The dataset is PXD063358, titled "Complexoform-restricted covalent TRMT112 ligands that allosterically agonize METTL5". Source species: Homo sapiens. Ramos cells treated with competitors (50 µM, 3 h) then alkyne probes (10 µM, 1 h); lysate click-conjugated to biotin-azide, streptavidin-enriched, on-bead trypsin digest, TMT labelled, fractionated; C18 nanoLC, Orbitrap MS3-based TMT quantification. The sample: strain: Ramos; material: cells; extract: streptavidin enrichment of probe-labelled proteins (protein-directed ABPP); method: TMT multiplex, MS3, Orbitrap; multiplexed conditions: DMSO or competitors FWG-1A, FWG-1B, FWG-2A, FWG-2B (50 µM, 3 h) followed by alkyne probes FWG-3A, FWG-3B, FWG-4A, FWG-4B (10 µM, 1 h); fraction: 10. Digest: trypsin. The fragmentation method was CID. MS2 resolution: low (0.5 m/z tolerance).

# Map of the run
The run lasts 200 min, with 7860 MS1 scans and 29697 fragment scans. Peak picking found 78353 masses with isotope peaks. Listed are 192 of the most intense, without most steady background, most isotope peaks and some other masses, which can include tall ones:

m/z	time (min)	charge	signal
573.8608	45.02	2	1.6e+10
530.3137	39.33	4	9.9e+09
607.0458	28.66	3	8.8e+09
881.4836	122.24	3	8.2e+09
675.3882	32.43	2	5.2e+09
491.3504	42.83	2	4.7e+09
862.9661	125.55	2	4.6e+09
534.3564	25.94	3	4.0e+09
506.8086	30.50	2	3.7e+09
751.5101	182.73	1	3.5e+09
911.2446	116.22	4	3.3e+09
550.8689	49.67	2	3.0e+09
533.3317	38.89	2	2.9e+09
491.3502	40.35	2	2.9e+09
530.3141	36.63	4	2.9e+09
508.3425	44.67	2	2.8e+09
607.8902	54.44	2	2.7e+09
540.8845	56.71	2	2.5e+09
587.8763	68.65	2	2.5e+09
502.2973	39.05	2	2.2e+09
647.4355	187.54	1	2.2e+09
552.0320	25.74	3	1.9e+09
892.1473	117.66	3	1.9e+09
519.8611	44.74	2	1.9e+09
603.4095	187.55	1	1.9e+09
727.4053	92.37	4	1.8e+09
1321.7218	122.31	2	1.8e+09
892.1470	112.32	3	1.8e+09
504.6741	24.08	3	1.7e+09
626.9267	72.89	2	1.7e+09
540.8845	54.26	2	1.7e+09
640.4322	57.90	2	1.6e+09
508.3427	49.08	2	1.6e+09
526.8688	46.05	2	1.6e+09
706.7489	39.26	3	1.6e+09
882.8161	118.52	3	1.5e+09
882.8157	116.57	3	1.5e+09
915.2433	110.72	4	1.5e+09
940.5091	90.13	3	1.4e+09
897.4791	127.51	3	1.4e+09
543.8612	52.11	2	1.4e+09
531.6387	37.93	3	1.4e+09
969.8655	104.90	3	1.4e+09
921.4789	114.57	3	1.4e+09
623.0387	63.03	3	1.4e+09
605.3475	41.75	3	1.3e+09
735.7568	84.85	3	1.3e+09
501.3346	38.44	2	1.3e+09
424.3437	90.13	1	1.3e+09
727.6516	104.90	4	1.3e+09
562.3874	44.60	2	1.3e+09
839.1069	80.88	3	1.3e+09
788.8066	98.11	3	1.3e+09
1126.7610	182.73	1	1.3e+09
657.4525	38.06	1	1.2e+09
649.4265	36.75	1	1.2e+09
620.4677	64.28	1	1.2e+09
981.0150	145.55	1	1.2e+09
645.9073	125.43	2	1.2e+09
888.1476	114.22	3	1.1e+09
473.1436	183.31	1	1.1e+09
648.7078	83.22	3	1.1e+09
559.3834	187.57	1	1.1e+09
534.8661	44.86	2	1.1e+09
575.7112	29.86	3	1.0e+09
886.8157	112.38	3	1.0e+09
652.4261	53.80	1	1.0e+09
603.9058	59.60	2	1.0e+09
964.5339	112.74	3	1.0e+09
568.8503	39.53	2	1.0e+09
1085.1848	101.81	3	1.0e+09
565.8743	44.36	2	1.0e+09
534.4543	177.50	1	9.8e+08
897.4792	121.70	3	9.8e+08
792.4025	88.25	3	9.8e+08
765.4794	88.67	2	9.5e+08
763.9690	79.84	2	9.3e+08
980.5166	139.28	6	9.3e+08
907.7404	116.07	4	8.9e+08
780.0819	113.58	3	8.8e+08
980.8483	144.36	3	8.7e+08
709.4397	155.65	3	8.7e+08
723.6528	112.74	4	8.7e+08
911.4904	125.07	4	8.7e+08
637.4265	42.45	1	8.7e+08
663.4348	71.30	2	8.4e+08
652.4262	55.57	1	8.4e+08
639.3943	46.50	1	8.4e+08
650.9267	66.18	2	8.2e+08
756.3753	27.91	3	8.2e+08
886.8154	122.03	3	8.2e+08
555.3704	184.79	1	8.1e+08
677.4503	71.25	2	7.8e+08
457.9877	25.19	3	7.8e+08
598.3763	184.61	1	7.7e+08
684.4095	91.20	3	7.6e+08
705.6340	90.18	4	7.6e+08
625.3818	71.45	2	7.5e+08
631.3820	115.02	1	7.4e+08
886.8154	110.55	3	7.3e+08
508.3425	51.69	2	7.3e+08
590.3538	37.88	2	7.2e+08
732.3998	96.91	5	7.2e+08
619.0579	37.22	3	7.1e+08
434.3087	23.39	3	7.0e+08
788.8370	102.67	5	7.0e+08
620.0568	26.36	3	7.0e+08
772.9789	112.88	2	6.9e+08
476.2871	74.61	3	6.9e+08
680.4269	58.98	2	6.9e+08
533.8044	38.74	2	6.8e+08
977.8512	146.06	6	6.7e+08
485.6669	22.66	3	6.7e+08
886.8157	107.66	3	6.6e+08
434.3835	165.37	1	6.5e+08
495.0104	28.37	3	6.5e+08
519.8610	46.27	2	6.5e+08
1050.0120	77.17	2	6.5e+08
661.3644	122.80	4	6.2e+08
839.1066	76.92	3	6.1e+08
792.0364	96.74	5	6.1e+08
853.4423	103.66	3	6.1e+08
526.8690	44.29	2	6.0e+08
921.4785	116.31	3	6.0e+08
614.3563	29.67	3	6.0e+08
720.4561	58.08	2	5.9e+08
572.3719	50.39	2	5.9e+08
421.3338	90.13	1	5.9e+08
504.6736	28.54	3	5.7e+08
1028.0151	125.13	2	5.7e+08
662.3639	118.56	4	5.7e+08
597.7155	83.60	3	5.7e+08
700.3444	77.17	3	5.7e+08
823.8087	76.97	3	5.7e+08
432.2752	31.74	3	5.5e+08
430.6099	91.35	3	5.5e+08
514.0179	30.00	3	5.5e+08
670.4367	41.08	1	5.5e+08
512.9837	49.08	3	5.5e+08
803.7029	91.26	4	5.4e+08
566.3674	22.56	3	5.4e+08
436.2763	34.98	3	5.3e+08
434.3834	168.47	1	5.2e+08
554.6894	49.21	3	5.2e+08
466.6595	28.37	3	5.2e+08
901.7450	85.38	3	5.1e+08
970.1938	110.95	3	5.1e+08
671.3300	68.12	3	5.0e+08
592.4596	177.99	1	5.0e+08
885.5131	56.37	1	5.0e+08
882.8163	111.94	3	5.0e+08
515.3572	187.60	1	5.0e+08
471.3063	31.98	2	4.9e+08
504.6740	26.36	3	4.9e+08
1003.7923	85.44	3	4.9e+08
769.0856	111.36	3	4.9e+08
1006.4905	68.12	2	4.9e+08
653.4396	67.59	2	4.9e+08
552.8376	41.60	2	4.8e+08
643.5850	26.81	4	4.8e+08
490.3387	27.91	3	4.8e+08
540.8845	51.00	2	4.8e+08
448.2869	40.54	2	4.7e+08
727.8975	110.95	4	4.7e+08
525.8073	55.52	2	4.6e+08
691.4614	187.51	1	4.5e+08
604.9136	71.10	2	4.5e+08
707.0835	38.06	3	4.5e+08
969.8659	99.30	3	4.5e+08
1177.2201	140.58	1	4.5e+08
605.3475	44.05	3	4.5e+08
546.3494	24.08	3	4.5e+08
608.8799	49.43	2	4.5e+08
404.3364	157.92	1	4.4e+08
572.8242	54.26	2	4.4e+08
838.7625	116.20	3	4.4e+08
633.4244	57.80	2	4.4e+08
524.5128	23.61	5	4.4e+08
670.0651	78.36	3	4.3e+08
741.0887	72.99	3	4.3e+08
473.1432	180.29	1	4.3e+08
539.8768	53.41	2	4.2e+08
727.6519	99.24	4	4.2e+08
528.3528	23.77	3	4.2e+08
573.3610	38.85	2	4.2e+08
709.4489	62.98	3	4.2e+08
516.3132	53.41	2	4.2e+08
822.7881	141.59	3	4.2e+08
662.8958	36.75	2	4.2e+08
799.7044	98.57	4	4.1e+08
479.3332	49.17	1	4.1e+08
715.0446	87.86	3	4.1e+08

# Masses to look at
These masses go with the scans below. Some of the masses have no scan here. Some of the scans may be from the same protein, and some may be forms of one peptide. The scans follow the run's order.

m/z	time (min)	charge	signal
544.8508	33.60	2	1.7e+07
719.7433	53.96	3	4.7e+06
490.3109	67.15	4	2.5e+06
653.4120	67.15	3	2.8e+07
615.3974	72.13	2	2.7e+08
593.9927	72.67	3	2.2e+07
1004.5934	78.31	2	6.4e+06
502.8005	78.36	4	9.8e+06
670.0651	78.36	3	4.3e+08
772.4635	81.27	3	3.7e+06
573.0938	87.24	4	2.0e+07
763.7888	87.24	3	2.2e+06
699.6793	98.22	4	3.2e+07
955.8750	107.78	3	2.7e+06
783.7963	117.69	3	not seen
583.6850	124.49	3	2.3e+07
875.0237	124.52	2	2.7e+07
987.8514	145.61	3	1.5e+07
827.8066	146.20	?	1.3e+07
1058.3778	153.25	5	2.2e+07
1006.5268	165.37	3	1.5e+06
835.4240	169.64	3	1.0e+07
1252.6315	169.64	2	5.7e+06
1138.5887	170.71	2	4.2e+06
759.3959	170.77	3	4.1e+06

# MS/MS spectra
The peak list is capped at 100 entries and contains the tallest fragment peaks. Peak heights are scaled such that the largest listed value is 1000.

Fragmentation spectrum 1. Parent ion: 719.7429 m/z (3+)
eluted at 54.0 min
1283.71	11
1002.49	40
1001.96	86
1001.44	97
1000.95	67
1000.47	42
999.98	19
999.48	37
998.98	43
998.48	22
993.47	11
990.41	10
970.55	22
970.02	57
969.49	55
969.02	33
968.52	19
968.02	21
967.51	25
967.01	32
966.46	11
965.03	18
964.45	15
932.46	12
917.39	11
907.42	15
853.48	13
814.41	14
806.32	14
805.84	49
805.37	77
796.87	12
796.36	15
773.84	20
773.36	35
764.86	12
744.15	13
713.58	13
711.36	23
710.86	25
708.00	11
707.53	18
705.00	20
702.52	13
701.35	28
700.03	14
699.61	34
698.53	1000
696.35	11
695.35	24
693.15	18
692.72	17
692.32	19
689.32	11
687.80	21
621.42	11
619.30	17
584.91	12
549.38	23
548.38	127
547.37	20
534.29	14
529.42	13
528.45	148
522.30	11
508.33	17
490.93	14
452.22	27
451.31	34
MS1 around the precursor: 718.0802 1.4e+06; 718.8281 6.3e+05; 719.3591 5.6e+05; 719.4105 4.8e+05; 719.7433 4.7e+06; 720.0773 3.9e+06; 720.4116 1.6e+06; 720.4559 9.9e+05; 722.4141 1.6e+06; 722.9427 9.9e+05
Peak annotations:
- 451.31: y1
- 548.38: y2
- 695.35: b3
- 696.35: b3 13C
- 805.37: b8²⁺
Top candidate: (+304.21)-FNEFM(+15.99)TSK(+304.21)PK(+304.21) (probable)
From: Formin-binding protein 1 (FNBP1, Q96RU3)

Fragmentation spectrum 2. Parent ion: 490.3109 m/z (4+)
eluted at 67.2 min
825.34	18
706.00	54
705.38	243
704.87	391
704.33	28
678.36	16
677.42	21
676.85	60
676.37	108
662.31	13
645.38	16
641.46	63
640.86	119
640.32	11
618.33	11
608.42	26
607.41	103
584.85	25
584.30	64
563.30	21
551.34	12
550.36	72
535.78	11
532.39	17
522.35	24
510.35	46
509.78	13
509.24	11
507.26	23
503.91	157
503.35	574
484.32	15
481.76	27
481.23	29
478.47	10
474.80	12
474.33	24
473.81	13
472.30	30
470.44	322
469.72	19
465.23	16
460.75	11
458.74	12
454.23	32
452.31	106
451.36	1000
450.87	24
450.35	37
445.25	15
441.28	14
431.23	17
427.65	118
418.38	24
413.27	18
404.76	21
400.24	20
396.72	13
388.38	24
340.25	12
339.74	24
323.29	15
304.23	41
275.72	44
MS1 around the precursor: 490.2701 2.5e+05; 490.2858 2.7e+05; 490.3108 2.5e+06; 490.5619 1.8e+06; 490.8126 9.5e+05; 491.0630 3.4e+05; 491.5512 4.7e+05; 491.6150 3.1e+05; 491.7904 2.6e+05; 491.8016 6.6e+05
Peak annotations:
- 451.36: y1
- 452.31: y1 13C
- 550.36: y2
- 551.34: y2 13C
- 607.41: y3
- 608.42: y3 13C
- 640.86: b6²⁺
- 676.37: b7²⁺
- 704.87: b8²⁺
Top candidate: (+304.21)-K(+304.21)EFPGLAGVK(+304.21) (confident)
From: Thioredoxin domain-containing protein 5 (TXNDC5, Q8NBS9)

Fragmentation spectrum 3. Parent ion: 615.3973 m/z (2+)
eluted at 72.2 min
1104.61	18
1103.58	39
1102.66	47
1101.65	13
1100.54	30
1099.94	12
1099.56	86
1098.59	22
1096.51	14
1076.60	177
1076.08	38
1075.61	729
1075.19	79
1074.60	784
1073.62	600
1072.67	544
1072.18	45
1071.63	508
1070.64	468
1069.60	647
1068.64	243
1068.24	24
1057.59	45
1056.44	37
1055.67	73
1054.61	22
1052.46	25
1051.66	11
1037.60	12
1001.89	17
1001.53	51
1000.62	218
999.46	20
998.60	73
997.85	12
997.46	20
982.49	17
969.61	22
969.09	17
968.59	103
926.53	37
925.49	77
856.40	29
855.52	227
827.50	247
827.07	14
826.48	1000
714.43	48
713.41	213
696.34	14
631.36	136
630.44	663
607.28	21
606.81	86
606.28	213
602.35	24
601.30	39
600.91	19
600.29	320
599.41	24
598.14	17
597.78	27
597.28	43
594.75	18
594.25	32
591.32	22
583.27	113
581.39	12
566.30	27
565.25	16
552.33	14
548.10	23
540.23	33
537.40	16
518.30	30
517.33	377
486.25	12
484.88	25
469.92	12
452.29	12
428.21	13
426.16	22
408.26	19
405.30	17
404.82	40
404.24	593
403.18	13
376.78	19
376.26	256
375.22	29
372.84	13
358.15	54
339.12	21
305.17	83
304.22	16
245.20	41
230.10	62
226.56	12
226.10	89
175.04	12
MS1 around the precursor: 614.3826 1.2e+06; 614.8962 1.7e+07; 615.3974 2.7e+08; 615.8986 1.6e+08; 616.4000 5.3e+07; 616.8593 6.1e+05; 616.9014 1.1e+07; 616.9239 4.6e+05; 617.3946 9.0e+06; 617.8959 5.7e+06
Peak annotations:
- 358.15: y3-NH3
- 375.22: y3
- 376.26: a1
- 404.24: b1
- 517.33: b2
- 518.30: b2 13C
- 583.27: y5-NH3
- 600.29: y5
- 606.28: p-H2O²⁺
- 630.44: b3
- 631.36: b3 13C
- 713.41: y6
- 714.43: y6 13C
- 826.48: y7
- 855.52: b5
- 856.40: b5 13C
- 968.59: b6
- 1055.67: b7
Top candidate: (+304.21)-VILPQLSR (confident)
From: Leukocyte antigen CD37 (CD37, P11049)

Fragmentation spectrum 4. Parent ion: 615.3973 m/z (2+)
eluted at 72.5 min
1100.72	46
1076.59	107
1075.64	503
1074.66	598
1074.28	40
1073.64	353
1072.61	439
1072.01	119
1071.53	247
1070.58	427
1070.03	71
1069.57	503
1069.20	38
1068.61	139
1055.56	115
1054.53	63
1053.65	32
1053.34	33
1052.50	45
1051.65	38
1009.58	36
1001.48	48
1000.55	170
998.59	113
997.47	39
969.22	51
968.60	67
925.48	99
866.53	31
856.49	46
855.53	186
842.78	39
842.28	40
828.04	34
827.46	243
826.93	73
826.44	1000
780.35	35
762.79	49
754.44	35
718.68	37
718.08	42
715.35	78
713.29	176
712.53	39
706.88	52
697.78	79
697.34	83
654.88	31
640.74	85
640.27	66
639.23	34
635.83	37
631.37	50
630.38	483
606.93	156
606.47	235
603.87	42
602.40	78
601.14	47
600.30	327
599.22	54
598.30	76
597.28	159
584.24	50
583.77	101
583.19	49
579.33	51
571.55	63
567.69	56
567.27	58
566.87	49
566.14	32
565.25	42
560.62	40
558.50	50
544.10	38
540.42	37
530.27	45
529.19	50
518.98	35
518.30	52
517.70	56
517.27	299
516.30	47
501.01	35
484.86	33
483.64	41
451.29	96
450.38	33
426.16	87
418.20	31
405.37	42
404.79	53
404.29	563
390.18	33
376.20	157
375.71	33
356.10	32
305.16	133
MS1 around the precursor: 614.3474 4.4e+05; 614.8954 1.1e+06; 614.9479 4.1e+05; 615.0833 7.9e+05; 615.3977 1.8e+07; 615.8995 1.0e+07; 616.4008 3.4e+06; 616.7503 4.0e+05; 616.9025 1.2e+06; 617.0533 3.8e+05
The same precursor as scan 3 and at about the same time. Shared peaks include scan 3's b2, b3, b5, b6, b7, y5, y6 and y7.
Peak annotations:
- 376.20: a1
- 404.29: b1
- 517.27: b2
- 600.30: y5
- 601.14: y5 13C
- 602.40: a3
- 606.47: p-H2O²⁺
- 630.38: b3
- 631.37: b3 13C
- 713.29: y6
- 826.44: y7
- 855.53: b5
- 856.49: b5 13C
- 968.60: b6
- 1055.56: b7
Top candidate: (+304.21)-VILPQLSR (confident)
From: Leukocyte antigen CD37 (CD37, P11049)

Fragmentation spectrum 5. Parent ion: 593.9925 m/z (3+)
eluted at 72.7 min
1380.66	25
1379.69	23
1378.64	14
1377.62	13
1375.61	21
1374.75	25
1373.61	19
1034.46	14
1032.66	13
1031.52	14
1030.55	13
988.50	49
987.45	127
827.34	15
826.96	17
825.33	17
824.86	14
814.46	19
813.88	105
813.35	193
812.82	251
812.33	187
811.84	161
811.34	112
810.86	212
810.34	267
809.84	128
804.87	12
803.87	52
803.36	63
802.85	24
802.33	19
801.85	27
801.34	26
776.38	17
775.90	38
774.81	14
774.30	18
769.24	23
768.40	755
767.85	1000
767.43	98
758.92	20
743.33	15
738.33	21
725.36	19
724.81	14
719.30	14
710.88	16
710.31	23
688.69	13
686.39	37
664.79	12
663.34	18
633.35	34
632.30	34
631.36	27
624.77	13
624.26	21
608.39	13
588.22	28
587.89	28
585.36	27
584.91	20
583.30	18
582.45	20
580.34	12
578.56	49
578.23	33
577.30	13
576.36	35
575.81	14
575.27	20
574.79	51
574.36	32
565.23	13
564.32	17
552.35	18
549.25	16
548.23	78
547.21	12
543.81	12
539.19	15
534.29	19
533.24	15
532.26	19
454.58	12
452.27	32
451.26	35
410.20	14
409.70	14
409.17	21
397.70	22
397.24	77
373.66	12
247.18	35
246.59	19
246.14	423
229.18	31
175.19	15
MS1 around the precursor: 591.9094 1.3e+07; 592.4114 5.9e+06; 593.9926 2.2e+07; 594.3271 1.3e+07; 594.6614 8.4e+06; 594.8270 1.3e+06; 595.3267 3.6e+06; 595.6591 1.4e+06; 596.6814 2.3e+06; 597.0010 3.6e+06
Peak annotations: -
Top candidate: no confident match

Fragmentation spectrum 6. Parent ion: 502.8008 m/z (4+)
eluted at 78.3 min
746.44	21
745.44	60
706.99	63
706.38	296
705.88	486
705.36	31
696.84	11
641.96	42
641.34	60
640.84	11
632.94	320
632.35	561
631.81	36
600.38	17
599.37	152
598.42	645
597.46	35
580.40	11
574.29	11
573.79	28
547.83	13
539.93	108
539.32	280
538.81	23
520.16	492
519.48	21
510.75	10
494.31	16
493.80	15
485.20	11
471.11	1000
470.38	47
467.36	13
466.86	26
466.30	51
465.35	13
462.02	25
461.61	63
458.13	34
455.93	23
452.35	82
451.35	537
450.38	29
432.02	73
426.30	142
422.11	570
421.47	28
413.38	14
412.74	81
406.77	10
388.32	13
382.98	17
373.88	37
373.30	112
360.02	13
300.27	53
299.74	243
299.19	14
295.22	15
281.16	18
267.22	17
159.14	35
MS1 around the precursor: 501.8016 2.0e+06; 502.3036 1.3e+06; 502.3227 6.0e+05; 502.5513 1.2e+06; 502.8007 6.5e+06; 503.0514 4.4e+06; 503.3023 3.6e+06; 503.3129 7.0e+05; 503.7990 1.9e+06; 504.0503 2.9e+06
Peak annotations:
- 159.14: immonium W
- 299.74: y2²⁺
- 373.30: y3²⁺
- 426.30: b2²⁺
- 451.35: y1
- 452.35: y1 13C
- 466.30: y4²⁺
- 539.32: b4²⁺
- 598.42: y2
- 599.37: y2 13C
- 632.35: b5²⁺
- 705.88: b6²⁺
- 745.44: y3
- 746.44: y3 13C
Top candidate: (+304.21)-NK(+304.21)PEWFFK(+304.21) (confident)
From: Glutathione S-transferase omega-1 (GSTO1, P78417)

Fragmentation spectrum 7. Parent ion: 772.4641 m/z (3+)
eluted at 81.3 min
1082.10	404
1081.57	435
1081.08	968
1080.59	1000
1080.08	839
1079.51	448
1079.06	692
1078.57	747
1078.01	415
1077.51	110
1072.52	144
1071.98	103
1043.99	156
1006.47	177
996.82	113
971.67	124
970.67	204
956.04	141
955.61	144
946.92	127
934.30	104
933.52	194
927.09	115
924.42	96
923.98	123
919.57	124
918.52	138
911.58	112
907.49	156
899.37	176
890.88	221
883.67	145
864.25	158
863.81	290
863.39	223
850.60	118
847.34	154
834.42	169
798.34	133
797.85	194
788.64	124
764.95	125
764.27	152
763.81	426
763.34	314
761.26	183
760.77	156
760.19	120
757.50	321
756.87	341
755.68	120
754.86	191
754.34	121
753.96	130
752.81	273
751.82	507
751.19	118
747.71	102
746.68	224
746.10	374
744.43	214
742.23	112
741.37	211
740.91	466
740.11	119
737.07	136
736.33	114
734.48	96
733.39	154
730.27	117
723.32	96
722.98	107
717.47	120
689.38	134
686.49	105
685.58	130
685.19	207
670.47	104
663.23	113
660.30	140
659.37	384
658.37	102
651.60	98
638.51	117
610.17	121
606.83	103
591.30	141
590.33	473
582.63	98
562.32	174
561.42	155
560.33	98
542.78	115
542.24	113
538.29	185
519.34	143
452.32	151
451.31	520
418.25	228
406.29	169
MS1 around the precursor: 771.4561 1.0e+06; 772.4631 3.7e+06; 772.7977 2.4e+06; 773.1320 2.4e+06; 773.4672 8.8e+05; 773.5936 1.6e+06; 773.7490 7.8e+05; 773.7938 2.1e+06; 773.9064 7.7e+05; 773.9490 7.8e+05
Peak annotations:
- 406.29: b1
- 451.31: y1
- 452.32: y1 13C
- 519.34: b2
- 590.33: b3
- 591.30: b3 13C
- 883.67: y2
- 955.61: y11²⁺
- 970.67: y3
- 971.67: y3 13C
Top candidate: (+304.21)-TLAPTWEELSK(+304.21)K(+304.21) (probable)
From: Thioredoxin domain-containing protein 5 (TXNDC5, Q8NBS9)

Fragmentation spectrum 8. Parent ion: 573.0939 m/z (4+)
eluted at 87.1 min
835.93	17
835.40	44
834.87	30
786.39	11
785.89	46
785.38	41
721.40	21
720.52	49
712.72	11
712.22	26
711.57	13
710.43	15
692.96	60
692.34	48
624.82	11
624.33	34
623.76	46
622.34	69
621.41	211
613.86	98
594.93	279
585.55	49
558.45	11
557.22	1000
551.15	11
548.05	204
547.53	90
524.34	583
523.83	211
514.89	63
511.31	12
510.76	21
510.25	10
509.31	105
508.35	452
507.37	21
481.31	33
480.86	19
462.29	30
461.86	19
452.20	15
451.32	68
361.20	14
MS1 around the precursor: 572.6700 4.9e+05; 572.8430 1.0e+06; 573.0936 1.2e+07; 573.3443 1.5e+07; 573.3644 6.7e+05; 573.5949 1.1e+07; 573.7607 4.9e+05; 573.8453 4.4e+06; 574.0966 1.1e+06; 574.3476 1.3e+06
Peak annotations:
- 451.32: y1
- 452.20: y1 13C
- 508.35: y2
- 509.31: y2 13C
- 510.76: b6²⁺
- 523.83: y12³⁺
- 547.53: b2-H2O
- 557.22: b12³⁺
- 594.93: b13³⁺
- 613.86: b14³⁺
- 621.41: y3
- 622.34: y3 13C
- 720.52: y4
Top candidate: (+304.21)-IFRPSDLIHGEVLGK(+304.21) (confident)
From: LIM domain kinase 1 (LIMK1, P53667)

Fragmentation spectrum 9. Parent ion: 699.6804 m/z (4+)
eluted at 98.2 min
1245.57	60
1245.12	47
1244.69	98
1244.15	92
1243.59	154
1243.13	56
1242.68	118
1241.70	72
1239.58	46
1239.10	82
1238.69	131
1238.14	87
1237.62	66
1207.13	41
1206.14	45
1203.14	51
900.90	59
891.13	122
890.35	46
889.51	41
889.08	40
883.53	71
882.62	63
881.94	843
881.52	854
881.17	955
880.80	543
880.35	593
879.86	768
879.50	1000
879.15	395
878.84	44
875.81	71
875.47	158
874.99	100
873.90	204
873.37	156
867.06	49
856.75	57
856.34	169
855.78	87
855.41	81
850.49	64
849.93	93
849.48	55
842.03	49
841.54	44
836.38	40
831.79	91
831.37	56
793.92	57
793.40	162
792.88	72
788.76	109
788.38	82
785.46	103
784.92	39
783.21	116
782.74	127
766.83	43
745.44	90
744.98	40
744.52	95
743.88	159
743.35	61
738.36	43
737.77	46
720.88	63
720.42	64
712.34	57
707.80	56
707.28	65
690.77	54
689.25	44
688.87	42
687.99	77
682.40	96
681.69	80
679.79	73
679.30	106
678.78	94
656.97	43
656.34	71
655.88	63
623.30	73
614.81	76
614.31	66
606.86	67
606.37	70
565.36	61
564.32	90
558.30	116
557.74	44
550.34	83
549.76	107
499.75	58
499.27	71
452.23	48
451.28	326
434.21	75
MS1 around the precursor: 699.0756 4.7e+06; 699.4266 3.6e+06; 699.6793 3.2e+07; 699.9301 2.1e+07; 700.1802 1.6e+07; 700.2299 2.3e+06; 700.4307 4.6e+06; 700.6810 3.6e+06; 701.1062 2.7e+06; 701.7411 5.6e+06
Peak annotations:
- 451.28: y1
- 452.23: y1 13C
- 679.30: b6²⁺
- 682.40: b3
- 743.88: b7²⁺
- 785.46: y8²⁺
- 788.38: y12³⁺
- 793.40: b8²⁺
- 849.93: b9²⁺
- 883.53: y2
- 891.13: b10-H2O²⁺
Top candidate: (+304.21)-EFTK(+304.21)LEEVLTNK(+304.21)K(+304.21) (probable)
From: Glutathione S-transferase omega-1 (GSTO1, P78417)

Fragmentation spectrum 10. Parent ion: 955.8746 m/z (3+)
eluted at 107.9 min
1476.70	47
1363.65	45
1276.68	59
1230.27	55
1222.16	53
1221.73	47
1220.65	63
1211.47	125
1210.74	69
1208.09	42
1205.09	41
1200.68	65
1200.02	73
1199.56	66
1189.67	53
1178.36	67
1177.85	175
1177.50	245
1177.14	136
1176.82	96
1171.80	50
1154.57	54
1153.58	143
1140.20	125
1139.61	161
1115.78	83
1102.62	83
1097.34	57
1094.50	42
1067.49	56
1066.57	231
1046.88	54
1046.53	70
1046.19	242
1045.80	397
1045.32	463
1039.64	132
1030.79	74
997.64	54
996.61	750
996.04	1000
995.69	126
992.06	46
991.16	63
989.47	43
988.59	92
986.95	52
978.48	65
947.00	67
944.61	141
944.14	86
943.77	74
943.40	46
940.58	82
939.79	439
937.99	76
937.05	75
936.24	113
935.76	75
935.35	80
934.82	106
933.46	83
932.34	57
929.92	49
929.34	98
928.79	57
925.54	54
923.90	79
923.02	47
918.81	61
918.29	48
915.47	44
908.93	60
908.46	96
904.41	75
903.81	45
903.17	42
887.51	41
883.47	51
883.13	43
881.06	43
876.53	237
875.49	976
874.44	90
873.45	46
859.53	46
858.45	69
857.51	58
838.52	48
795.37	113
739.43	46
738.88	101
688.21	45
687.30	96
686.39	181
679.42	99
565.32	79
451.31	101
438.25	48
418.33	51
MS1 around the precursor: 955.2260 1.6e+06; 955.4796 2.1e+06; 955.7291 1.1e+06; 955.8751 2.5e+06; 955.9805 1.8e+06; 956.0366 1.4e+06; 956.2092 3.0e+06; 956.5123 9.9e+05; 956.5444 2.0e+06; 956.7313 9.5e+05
Peak annotations:
- 418.33: b1
- 451.31: y1
- 565.32: y2
- 679.42: y3
- 738.88: b12²⁺
- 795.37: b13²⁺
- 875.49: y5
- 876.53: y5 13C
- 939.79: b16²⁺
- 988.59: y6
- 989.47: y6 13C
- 996.04: b17²⁺
- 1066.57: b8
- 1067.49: b8 13C
- 1102.62: y7
- 1153.58: b9
- 1154.57: b9 13C
- 1189.67: y8
- 1276.68: y9
- 1363.65: b11
- 1476.70: b12
Top candidate: (+304.21)-LSNSSSSVSPLILSSNLPVNNK(+304.21) (confident)
From: Ashwin (C2orf49, Q9BVC5)

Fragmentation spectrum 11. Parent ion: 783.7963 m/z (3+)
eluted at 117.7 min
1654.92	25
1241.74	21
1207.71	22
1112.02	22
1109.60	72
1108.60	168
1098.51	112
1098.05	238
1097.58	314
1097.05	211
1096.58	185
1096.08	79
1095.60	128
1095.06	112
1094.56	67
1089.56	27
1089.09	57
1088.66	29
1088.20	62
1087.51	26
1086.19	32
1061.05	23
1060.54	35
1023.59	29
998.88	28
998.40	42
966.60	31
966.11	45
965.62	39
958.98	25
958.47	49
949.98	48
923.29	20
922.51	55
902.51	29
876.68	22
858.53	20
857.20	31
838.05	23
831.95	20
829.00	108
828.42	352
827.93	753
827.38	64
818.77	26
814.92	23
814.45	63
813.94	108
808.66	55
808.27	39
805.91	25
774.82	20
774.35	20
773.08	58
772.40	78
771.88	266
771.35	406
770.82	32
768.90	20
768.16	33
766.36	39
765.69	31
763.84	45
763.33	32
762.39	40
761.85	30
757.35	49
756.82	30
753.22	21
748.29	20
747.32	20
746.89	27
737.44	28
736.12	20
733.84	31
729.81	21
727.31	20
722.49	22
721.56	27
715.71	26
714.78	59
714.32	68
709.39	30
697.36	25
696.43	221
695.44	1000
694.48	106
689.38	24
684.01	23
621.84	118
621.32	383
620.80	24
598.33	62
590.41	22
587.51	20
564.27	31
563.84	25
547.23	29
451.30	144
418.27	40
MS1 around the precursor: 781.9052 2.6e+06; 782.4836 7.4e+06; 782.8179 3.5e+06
Peak annotations:
- 451.30: y1
- 598.33: y2
- 621.32: b5²⁺
- 694.48: b3
- 695.44: y3
- 696.43: y3 13C
- 771.35: b7²⁺
- 808.66: y4
- 827.93: b8²⁺
- 876.68: b9²⁺
- 922.51: y5
- 1108.60: y6
- 1241.74: b5
- 1654.92: b8
Top candidate: (+304.21)-ELFK(+304.21)DWNIPFK(+304.21) (confident)
From: MKI67 FHA domain-interacting nucleolar phosphoprotein (NIFK, Q9BYG3)

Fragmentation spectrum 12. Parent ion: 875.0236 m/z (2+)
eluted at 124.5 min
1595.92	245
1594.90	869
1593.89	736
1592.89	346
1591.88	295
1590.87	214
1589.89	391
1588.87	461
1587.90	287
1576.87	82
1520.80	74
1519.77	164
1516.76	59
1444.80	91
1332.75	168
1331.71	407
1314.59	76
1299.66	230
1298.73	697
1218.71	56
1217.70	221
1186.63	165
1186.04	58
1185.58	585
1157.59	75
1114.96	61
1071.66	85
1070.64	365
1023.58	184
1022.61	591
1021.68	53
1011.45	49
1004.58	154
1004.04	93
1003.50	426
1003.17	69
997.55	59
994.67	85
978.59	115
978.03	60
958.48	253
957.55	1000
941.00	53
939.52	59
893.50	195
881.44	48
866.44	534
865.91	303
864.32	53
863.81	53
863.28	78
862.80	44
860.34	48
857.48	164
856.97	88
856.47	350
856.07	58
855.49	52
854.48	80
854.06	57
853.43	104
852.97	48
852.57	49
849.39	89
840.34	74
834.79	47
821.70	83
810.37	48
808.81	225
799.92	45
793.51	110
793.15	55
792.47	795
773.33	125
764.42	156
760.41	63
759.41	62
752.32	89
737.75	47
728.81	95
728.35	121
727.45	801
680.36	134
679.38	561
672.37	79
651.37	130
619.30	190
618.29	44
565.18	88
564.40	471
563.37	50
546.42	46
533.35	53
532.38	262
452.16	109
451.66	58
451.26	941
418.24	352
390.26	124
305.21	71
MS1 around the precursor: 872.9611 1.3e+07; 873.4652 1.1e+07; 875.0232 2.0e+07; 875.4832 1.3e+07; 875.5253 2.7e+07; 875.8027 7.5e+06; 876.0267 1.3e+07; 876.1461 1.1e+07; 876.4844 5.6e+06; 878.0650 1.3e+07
Peak annotations:
- 390.26: a1
- 418.24: b1
- 451.26: y1
- 532.38: b2
- 533.35: b2 13C
- 546.42: y2-H2O
- 564.40: y2
- 651.37: a3
- 679.38: b3
- 680.36: b3 13C
- 727.45: y3
- 728.35: y3 13C
- 792.47: b4
- 856.47: y4
- 865.91: p-H2O²⁺
- 893.50: b5
- 939.52: y5-H2O
- 957.55: y5
- 958.48: y5 13C
- 1022.61: b6
- 1023.58: b6 13C
- 1070.64: y6
- 1071.66: y6 13C
- 1157.59: a7
- 1185.58: b7
- 1217.70: y7
- 1218.71: y7 13C
- 1298.73: b8
- 1299.66: b8 13C
- 1331.71: y8
- 1332.75: y8 13C
Top candidate: (+304.21)-LNFITEYIK(+304.21) (confident)
From: LIM domain kinase 1 (LIMK1, P53667)

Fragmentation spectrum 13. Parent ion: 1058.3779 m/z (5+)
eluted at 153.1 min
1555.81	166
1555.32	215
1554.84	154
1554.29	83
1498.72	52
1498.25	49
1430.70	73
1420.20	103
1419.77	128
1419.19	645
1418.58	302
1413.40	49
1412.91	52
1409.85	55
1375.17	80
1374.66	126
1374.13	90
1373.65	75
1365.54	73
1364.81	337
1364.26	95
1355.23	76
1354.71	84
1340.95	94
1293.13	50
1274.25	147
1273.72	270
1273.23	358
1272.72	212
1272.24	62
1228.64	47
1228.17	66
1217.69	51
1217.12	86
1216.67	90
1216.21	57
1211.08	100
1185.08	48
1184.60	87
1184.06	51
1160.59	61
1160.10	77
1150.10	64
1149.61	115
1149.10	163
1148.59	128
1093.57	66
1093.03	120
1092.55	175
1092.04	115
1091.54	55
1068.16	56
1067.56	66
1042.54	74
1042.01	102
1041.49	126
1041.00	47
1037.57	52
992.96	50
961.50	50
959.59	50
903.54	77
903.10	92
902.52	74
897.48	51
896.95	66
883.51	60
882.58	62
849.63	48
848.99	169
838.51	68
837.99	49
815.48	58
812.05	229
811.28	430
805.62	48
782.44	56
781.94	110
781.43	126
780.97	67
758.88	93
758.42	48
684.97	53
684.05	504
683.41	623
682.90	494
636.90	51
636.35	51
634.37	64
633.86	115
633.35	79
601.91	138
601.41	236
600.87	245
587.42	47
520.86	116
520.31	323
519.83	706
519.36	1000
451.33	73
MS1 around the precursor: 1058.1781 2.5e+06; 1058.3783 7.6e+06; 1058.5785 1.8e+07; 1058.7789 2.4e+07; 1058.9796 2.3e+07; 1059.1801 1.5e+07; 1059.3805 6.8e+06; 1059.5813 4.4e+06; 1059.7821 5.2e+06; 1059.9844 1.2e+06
Peak annotations:
- 451.33: y1
- 519.36: y4²⁺
- 600.87: y5²⁺
- 683.41: b7²⁺
- 1037.57: y4
- 1272.72: b18²⁺
- 1364.26: y18-H2O²⁺
- 1364.81: b7
- 1418.58: b20²⁺
- 1554.29: b23²⁺
Top candidate: (+304.21)-K(+304.21)NPFGLVPVLENSQGQLIYESAITC(+57.02)EYLDEAYPGK(+304.21)K(+304.21) (confident)
From: Glutathione S-transferase omega-1 (GSTO1, P78417)

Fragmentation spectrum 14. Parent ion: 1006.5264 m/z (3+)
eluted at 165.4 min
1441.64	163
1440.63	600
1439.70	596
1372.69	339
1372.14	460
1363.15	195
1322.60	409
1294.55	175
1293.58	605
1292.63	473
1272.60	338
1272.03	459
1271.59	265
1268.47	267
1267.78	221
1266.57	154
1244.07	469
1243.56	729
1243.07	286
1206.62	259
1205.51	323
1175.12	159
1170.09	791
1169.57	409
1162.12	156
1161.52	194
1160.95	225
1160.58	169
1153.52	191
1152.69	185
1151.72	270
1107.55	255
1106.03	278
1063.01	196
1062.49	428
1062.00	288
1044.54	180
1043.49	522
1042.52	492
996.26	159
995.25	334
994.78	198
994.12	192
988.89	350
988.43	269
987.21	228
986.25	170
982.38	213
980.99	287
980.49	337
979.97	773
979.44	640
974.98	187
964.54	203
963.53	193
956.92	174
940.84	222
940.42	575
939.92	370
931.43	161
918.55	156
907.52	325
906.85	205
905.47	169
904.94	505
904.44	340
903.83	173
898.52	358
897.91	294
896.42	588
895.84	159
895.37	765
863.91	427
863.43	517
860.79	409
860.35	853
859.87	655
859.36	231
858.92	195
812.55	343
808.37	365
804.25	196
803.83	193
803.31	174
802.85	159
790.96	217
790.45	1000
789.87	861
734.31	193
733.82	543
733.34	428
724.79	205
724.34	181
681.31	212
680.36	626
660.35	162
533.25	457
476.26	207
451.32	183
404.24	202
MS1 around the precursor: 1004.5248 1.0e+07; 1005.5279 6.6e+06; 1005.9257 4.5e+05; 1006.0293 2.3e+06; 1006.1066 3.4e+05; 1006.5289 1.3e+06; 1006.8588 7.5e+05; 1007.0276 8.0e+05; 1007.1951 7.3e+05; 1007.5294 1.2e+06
Peak annotations:
- 476.26: y4
- 533.25: y5
- 680.36: y6
- 681.31: y6 13C
- 733.34: b10²⁺
- 789.87: b11²⁺
- 808.37: y7
- 863.43: b12²⁺
- 895.37: y8
- 988.89: b14²⁺
- 1042.52: y9
- 1062.49: b15²⁺
- 1106.03: b16²⁺
- 1107.55: b7
- 1160.58: b17-H2O²⁺
- 1170.09: b17²⁺
- 1205.51: y10
- 1206.62: y10 13C
- 1243.56: b18²⁺
- 1272.03: b19²⁺
- 1292.63: y11
- 1322.60: b20²⁺
- 1372.14: b21²⁺
- 1439.70: y12
- 1440.63: y12 13C
Top candidate: (+304.21)-HLPNLLDETQIFSYFSQFGTVTR (confident)
From: MKI67 FHA domain-interacting nucleolar phosphoprotein (NIFK, Q9BYG3)

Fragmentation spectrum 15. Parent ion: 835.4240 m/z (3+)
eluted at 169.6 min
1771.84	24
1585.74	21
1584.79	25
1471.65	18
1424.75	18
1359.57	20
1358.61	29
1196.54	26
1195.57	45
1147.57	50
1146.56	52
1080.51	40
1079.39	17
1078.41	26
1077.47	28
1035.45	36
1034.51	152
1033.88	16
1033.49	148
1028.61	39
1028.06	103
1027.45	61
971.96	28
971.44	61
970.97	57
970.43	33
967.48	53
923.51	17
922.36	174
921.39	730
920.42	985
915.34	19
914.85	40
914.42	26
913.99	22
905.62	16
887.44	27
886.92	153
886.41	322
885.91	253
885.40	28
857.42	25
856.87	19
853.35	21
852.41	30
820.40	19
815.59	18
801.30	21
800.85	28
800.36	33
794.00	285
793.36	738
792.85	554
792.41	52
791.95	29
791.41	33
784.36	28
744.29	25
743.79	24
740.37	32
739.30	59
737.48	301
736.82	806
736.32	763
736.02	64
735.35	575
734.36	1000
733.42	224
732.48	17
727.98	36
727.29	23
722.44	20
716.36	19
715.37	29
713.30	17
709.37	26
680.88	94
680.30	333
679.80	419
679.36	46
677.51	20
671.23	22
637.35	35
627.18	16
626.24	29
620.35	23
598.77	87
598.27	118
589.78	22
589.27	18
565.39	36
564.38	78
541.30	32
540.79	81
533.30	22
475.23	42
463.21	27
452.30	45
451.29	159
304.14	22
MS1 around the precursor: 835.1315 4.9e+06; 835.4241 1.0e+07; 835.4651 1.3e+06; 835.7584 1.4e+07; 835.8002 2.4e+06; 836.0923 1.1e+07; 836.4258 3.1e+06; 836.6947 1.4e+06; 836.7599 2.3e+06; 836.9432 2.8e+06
Peak annotations:
- 304.14: y2
- 451.29: y3
- 452.30: y3 13C
- 533.30: b3
- 540.79: b8²⁺
- 598.27: b9²⁺
- 620.35: b4
- 637.35: y4
- 679.80: b10²⁺
- 715.37: b5-H2O
- 733.42: b5
- 734.36: y5
- 735.35: y5 13C
- 736.82: b11²⁺
- 793.36: b12²⁺
- 820.40: b6
- 885.91: b13²⁺
- 920.42: y6
- 921.39: y6 13C
- 967.48: b7
- 1033.49: y7
- 1034.51: y16-H2O²⁺
- 1080.51: b8
- 1146.56: y8
- 1195.57: b9
- 1196.54: b9 13C
- 1358.61: b10
- 1359.57: b10 13C
- 1424.75: y10
- 1471.65: b11
- 1584.79: b12
- 1585.74: b12 13C
- 1771.84: y13
Top candidate: (+304.21)-GGNSISM(+15.99)IDYLIWPWFER (confident)
From: Glutathione S-transferase omega-1 (GSTO1, P78417)

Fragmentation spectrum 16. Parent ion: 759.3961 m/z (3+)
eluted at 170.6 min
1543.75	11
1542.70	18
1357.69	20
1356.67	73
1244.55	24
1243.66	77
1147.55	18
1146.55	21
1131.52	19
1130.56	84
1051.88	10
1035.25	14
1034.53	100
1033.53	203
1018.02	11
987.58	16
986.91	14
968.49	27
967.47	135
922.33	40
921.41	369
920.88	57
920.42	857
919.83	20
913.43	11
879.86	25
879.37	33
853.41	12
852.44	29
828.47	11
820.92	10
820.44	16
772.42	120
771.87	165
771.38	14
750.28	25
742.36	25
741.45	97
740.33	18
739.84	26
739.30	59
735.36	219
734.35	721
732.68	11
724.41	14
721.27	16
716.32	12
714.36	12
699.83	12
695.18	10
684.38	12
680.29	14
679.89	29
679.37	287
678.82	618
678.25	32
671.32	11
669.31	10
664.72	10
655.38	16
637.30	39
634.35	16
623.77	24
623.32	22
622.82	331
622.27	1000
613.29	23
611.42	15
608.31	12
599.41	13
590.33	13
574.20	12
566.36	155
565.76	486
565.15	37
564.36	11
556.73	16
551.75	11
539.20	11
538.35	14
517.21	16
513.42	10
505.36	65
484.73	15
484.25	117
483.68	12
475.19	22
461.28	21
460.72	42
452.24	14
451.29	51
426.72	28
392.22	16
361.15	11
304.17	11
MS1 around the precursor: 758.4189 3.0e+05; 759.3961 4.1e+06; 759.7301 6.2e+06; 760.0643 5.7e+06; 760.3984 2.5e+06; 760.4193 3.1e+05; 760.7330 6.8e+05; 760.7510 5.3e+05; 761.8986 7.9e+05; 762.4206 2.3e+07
Relative to scan 15, this peptide measures about 228.08 Da lighter. Shared peaks include that scan's y3, y4, y5, y6, y7 and y8. Moved by the same mass, divided by the ion's charge: scan 15's b5 to 505.36 (b2 here), b7 to 739.30 (b4 here), b8 to 852.44 (b5 here), b8²⁺ to 426.72 (b5²⁺ here), b9 to 967.47 (b6 here).
Peak annotations:
- 426.72: b5²⁺
- 451.29: y3
- 452.24: y3 13C
- 460.72: y6²⁺
- 484.25: b6²⁺
- 505.36: b2
- 565.76: b7²⁺
- 613.29: b8-H2O²⁺
- 622.27: b8²⁺
- 637.30: y4
- 678.82: b9²⁺
- 734.35: y5
- 735.36: y5 13C
- 739.30: b4
- 771.87: b10²⁺
- 852.44: b5
- 853.41: b5 13C
- 920.42: y6
- 967.47: b6
- 968.49: b6 13C
- 1033.53: y7
- 1034.53: y7 13C
- 1130.56: b7
- 1131.52: b7 13C
- 1146.55: y8
- 1147.55: y8 13C
- 1243.66: b8
- 1244.55: b8 13C
- 1356.67: b9
- 1357.69: b9 13C
Top candidate: (+304.21)-SISM(+15.99)IDYLIWPWFER (confident)
From: Glutathione S-transferase omega-1 (GSTO1, P78417)

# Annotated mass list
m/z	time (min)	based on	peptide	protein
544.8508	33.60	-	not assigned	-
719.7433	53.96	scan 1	(+304.21)-FNEFM(+15.99)TSK(+304.21)PK(+304.21)	FNBP1
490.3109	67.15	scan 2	(+304.21)-K(+304.21)EFPGLAGVK(+304.21)	TXNDC5
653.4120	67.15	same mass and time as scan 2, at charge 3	(+304.21)-K(+304.21)EFPGLAGVK(+304.21)	TXNDC5
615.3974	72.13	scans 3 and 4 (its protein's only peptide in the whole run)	(+304.21)-VILPQLSR	CD37 (rests on one peptide)
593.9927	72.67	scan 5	not assigned	-
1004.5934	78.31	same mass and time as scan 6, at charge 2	(+304.21)-NK(+304.21)PEWFFK(+304.21)	GSTO1
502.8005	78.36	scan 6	(+304.21)-NK(+304.21)PEWFFK(+304.21)	GSTO1
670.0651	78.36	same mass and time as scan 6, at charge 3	(+304.21)-NK(+304.21)PEWFFK(+304.21)	GSTO1
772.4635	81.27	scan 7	(+304.21)-TLAPTWEELSK(+304.21)K(+304.21)	TXNDC5
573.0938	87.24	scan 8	(+304.21)-IFRPSDLIHGEVLGK(+304.21)	LIMK1
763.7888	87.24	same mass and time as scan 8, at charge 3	(+304.21)-IFRPSDLIHGEVLGK(+304.21)	LIMK1
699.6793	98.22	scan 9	(+304.21)-EFTK(+304.21)LEEVLTNK(+304.21)K(+304.21)	GSTO1
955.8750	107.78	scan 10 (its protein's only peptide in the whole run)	(+304.21)-LSNSSSSVSPLILSSNLPVNNK(+304.21)	C2orf49 (rests on one peptide)
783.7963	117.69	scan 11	(+304.21)-ELFK(+304.21)DWNIPFK(+304.21)	NIFK
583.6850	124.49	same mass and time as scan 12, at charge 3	(+304.21)-LNFITEYIK(+304.21)	LIMK1
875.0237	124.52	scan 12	(+304.21)-LNFITEYIK(+304.21)	LIMK1
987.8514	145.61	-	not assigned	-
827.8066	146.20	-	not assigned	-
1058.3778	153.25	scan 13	(+304.21)-K(+304.21)NPFGLVPVLENSQGQLIYESAITC(+57.02)EYLDEAYPGK(+304.21)K(+304.21)	GSTO1
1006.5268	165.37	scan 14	(+304.21)-HLPNLLDETQIFSYFSQFGTVTR	NIFK
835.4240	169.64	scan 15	(+304.21)-GGNSISM(+15.99)IDYLIWPWFER	GSTO1
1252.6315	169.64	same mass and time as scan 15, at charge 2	(+304.21)-GGNSISM(+15.99)IDYLIWPWFER	GSTO1
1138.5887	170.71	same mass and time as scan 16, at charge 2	(+304.21)-SISM(+15.99)IDYLIWPWFER	GSTO1
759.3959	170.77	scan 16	(+304.21)-SISM(+15.99)IDYLIWPWFER	GSTO1

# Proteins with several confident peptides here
- Scans 2 and 7: 2 peptides of Thioredoxin domain-containing protein 5 (TXNDC5, Q8NBS9). These scans cover residues 355-375 of its 432 residues.
- Scans 6, 9, 13, 15 and 16: 5 peptides of Glutathione S-transferase omega-1 (GSTO1, P78417). These scans cover residues 58-101, 149-161 and 166-183 of its 241 residues.
- Scans 8 and 12: 2 peptides of LIM domain kinase 1 (LIMK1, P53667). These scans cover residues 333-347 and 409-417 of its 647 residues.
- Scans 11 and 14: 2 peptides of MKI67 FHA domain-interacting nucleolar phosphoprotein (NIFK, Q9BYG3). These scans cover residues 51-73 and 129-139 of its 293 residues.